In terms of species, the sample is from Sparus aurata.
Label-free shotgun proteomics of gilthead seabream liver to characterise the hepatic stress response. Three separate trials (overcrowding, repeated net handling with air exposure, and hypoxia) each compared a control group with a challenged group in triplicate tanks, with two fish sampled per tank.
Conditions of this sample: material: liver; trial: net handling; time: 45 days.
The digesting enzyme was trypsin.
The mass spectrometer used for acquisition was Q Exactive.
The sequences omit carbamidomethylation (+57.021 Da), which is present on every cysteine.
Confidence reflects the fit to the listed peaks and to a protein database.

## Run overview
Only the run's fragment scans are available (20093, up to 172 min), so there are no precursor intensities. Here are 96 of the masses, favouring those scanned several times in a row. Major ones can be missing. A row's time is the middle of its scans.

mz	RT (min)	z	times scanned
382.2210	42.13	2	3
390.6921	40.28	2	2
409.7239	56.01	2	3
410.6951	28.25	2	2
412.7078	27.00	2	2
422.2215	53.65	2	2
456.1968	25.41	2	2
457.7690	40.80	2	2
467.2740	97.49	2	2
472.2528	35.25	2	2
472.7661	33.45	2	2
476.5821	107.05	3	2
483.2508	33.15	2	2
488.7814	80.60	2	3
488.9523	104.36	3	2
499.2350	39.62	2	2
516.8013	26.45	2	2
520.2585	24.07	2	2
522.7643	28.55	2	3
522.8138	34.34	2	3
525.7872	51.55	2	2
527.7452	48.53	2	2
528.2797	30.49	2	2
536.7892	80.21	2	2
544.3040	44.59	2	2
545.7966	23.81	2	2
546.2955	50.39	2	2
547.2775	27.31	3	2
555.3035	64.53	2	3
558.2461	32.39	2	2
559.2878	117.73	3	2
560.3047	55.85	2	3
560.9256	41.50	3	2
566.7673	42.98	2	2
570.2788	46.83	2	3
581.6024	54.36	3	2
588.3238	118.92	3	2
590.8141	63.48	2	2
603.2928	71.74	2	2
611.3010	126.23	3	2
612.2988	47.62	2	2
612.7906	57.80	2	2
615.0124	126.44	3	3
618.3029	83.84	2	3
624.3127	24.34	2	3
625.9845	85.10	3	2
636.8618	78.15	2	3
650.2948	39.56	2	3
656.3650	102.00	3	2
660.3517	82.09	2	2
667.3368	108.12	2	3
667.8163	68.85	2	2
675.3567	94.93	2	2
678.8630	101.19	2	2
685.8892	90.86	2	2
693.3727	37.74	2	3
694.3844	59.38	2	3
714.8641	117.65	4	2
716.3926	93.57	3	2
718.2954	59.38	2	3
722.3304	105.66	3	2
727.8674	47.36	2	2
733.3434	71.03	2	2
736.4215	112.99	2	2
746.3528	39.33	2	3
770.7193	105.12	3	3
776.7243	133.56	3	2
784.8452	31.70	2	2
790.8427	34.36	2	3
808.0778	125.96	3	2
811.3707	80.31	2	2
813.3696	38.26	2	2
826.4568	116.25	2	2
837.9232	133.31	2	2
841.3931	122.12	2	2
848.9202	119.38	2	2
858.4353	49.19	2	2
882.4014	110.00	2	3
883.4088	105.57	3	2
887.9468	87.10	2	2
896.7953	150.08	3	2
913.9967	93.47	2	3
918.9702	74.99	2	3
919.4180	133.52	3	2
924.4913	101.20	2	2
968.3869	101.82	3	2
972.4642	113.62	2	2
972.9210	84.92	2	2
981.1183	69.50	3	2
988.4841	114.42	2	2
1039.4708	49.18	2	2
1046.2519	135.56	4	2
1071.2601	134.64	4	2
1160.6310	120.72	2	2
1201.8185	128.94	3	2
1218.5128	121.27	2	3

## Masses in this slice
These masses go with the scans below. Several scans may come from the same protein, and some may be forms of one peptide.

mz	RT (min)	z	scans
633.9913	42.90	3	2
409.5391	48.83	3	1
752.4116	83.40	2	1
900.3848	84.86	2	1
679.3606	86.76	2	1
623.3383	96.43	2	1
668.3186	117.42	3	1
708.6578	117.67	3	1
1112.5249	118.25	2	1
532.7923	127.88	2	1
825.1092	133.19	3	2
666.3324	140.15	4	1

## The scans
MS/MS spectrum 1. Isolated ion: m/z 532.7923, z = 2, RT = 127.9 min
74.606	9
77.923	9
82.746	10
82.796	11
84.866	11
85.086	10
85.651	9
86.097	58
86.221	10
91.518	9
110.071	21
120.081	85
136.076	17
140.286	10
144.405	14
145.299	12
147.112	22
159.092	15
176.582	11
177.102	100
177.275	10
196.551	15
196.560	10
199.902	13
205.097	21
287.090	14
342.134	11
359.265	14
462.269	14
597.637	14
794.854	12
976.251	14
Annotation:
147.112  y1 +K
359.265  y3 +IV
205.097  b2 +GF
177.102  a2
86.097  immonium L/I
120.081  immonium F
159.092  immonium W
Interpretation: GFDWSLIVK (confidence 85%); alternatively something unlisted (confidence 15%)

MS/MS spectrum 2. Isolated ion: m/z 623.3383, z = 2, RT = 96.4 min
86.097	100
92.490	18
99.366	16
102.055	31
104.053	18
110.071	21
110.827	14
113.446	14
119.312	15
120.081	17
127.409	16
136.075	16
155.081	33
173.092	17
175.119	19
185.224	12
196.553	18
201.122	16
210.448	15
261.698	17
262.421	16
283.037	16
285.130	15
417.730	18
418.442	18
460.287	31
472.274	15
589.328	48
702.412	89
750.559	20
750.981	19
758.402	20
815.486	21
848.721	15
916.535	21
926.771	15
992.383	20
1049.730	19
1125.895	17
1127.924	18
Annotation:
175.119  y1 +R
460.287  y4 +TIA
589.328  y5 +E
702.412  y6 +L
815.486  y7 +L
916.535  y8 +T
102.055  a1
173.092  a2
86.097  immonium L/I
Interpretation: EAETLLETIAR (confidence 99%)

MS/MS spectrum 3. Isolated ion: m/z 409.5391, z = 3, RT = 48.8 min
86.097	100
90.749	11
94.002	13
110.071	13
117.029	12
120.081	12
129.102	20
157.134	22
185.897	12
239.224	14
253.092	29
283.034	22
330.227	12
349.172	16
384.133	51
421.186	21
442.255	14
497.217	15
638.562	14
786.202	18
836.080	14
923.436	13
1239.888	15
Annotation:
421.186  y3 +CNK
253.092  b2 +DH
384.133  b3 +M
497.217  b4 +L
129.102  y1-H2O
86.097  immonium L/I
110.071  immonium H
Interpretation: DHMLIPVCNK (confidence 90%)

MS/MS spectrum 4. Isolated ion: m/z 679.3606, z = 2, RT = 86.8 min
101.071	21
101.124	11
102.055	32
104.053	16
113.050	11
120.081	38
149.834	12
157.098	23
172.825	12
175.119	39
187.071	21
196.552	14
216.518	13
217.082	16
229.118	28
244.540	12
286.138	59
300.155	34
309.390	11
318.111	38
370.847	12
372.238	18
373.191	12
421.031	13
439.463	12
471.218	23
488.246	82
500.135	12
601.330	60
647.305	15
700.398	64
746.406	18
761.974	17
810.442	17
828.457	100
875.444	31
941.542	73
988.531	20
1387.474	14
Annotation:
175.119  y1 +R
488.246  y4 +PSE
601.330  y5 +L
700.398  y6 +V
828.457  y7 +Q
941.542  y8 +L
157.098  b2 +VG
286.138  b3 +E
471.218  y4-NH3
810.442  y7-H2O
187.071  internal GE
217.082  internal SE
318.111  internal GEM
373.191  internal MLQ
101.071  immonium Q
102.055  immonium E
104.053  immonium M
Interpretation: VGEMLQVLPSER (confidence 99%)

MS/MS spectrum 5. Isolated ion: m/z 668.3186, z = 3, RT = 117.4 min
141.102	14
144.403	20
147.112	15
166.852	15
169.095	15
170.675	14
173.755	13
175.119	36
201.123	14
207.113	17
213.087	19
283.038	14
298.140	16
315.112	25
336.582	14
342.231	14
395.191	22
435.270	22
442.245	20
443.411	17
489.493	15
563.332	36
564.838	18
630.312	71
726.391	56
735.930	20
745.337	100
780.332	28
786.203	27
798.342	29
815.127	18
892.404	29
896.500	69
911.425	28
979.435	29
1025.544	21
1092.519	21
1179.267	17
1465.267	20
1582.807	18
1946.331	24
Annotation:
175.119  y1 +R
630.312  y6
745.337  y7 +N[Deamidated]
892.404  y8 +F
979.435  y9 +S
1092.519  y10 +L
169.095  b2 +AP
798.342  b8
911.425  b9 +I
780.332  b8-H2O
141.102  a2
315.112  internal PGC
Interpretation: APGCPDLSILSFN[Deamidated]GGFHGR (confidence 90%)

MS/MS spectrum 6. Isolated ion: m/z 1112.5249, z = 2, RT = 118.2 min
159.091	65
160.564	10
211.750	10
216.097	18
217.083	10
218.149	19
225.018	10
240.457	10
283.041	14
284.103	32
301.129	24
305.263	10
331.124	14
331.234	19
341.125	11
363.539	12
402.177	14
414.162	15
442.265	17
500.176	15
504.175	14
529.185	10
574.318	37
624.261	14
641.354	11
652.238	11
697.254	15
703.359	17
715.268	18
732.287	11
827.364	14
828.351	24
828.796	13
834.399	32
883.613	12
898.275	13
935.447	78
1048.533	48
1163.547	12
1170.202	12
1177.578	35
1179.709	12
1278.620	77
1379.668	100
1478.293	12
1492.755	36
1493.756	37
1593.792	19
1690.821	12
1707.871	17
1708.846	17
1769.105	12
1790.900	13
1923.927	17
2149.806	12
Annotation:
218.149  y2 +AK
331.234  y3 +L
574.318  y5 +DQ
703.359  y6 +E
834.399  y7 +M
935.447  y8 +T
1048.533  y9 +I
1177.578  y10 +E
1278.620  y11 +T
1379.668  y12 +T
1492.755  y13 +L
1593.792  y14 +T
1923.927  y17 +TDN
301.129  b2 +WN
402.177  b3 +T
732.287  b6 +DNT
442.265  y4-NH3
1690.821  y15-NH3
284.103  b2-NH3
500.176  b4-NH3
715.268  b6-NH3
827.364  b7-H2O
828.351  b7-NH3
216.097  internal NT
217.083  internal TD
331.124  internal NTD
504.175  internal MEDQ
159.091  immonium W
1493.756  y13 M+1
Interpretation: WNTDNTLTTEITMEDQLAK (confidence 99%)

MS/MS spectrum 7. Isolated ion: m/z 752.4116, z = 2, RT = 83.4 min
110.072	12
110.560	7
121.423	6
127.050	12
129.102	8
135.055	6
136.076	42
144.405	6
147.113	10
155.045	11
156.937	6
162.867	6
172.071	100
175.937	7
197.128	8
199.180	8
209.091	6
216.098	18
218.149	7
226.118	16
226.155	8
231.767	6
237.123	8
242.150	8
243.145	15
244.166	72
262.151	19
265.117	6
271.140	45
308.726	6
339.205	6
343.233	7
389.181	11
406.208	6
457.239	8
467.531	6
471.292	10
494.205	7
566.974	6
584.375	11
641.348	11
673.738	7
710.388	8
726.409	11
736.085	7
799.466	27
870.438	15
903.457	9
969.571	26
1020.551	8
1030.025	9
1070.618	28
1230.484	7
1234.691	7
Annotation:
147.113  y1 +K
244.166  y2 +P
343.233  y3 +V
471.292  y4 +Q
584.375  y5 +I
799.466  y7 +SQ
969.571  y9 +GI
1070.618  y10 +T
172.071  b2 +GN
271.140  b3 +V
129.102  y1-H2O
226.155  y2-H2O
155.045  b2-NH3
243.145  a3
197.128  internal VP
216.098  internal SQ
237.123  internal YT-CO
242.150  internal QI
265.117  internal YT
457.239  internal SQIQ
136.076  immonium Y
Interpretation: GNVYTGISQIQVPK (confidence 99%)

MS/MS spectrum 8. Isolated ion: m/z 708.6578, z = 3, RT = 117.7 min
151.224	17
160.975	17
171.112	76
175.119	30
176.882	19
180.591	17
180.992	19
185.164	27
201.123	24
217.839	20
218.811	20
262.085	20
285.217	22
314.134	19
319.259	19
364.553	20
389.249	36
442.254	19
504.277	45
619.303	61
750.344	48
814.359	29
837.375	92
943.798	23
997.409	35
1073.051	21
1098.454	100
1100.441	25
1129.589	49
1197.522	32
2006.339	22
Annotation:
175.119  y1 +R
389.249  y3 +TL
504.277  y4 +D
619.303  y5 +D
750.344  y6 +M
837.375  y7 +S
997.409  y8 +C
1098.454  y9 +T
1197.522  y10 +V
171.112  b2 +AV
814.359  b8
201.123  internal VT
262.085  internal TC
Interpretation: AVVNDADELVTCSMDDTLR (confidence 99%)

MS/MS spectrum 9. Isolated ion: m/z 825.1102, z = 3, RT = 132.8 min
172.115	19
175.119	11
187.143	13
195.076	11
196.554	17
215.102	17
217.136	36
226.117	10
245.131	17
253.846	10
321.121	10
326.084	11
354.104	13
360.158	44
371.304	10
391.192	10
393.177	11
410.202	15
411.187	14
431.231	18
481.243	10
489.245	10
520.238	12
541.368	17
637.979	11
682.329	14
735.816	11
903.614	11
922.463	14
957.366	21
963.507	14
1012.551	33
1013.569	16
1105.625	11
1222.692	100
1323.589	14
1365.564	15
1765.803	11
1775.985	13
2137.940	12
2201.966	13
Annotation:
187.143  y3++ +LLK
541.368  y5 +PA
1012.551  y9
1222.692  y11 +PI
245.131  b2 +ML
360.158  b3 +D
217.136  a2
393.177  internal YTQ
682.329  internal PIGYNH
Interpretation: MLDVYTQISSIPIGYNHPALLK (confidence 90%)

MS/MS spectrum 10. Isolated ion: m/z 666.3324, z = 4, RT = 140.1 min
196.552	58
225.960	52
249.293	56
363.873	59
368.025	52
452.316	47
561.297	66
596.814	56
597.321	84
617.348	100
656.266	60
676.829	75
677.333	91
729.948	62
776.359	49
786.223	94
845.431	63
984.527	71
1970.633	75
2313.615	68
Annotation:
617.348  y5
984.527  b9
561.297  b10++ +H
596.814  b11++ +A
676.829  b12++ +C
597.321  b5-NH3
677.333  b12++ M+1
Interpretation: RAILCGIEAHACIACTTFDLLEK (confidence 60%); alternatively something unlisted (confidence 40%)

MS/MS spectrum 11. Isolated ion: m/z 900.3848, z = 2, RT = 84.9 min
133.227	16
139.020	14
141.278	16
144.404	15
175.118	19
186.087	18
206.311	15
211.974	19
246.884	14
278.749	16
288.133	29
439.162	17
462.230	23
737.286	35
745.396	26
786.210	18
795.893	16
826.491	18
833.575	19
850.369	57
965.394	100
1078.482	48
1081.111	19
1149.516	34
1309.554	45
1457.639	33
Annotation:
175.118  y1 +R
462.230  y4 +DAT
737.286  y6 +CD
850.369  y7 +I
965.394  y8 +D
1078.482  y9 +I
1149.516  y10 +A
1309.554  y11 +C
186.087  b2 +GQ
Interpretation: GQGTFCAIDICDDATR (confidence 99%)

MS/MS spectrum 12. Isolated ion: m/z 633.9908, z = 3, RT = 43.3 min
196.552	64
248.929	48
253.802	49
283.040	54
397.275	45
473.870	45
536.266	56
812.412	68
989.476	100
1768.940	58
Annotation:
536.266  y5
812.412  y7 +YL
989.476  b10
Interpretation: AAVGNHPVQDVYLSSNTK (confidence 60%); alternatively something unlisted (confidence 40%)

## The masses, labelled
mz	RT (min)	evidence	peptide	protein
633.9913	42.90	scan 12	AAVGNHPVQDVYLSSNTK (uncertain)	PBLD, if the peptide is right
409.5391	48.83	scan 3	DHMLIPVCNK	DDAH1
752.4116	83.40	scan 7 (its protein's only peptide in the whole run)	GNVYTGISQIQVPK	Ig-like domain-containing protein (A0A671USN8) (rests on one peptide)
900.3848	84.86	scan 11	GQGTFCAIDICDDATR	ABAT
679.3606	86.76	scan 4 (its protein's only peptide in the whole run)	VGEMLQVLPSER	GOLD domain-containing protein (A0A671TRA8) (rests on one peptide)
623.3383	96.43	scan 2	EAETLLETIAR	slc22a16
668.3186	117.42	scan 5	APGCPDLSILSFN[Deamidated]GGFHGR	ABAT
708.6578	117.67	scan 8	AVVNDADELVTCSMDDTLR	WDR1
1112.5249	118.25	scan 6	WNTDNTLTTEITMEDQLAK	vdac3
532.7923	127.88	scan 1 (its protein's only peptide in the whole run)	GFDWSLIVK	GUSB (rests on one peptide)
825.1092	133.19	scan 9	MLDVYTQISSIPIGYNHPALLK	ABAT
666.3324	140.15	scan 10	RAILCGIEAHACIACTTFDLLEK (uncertain)	ISOC2, if the peptide is right

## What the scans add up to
- Scans 5, 9 and 11: 3 peptides of 4-aminobutyrate aminotransferase, mitochondrial (ABAT, A0A671UYV3). These scans cover residues 93-114, 202-220 and 435-450 of its 512 residues.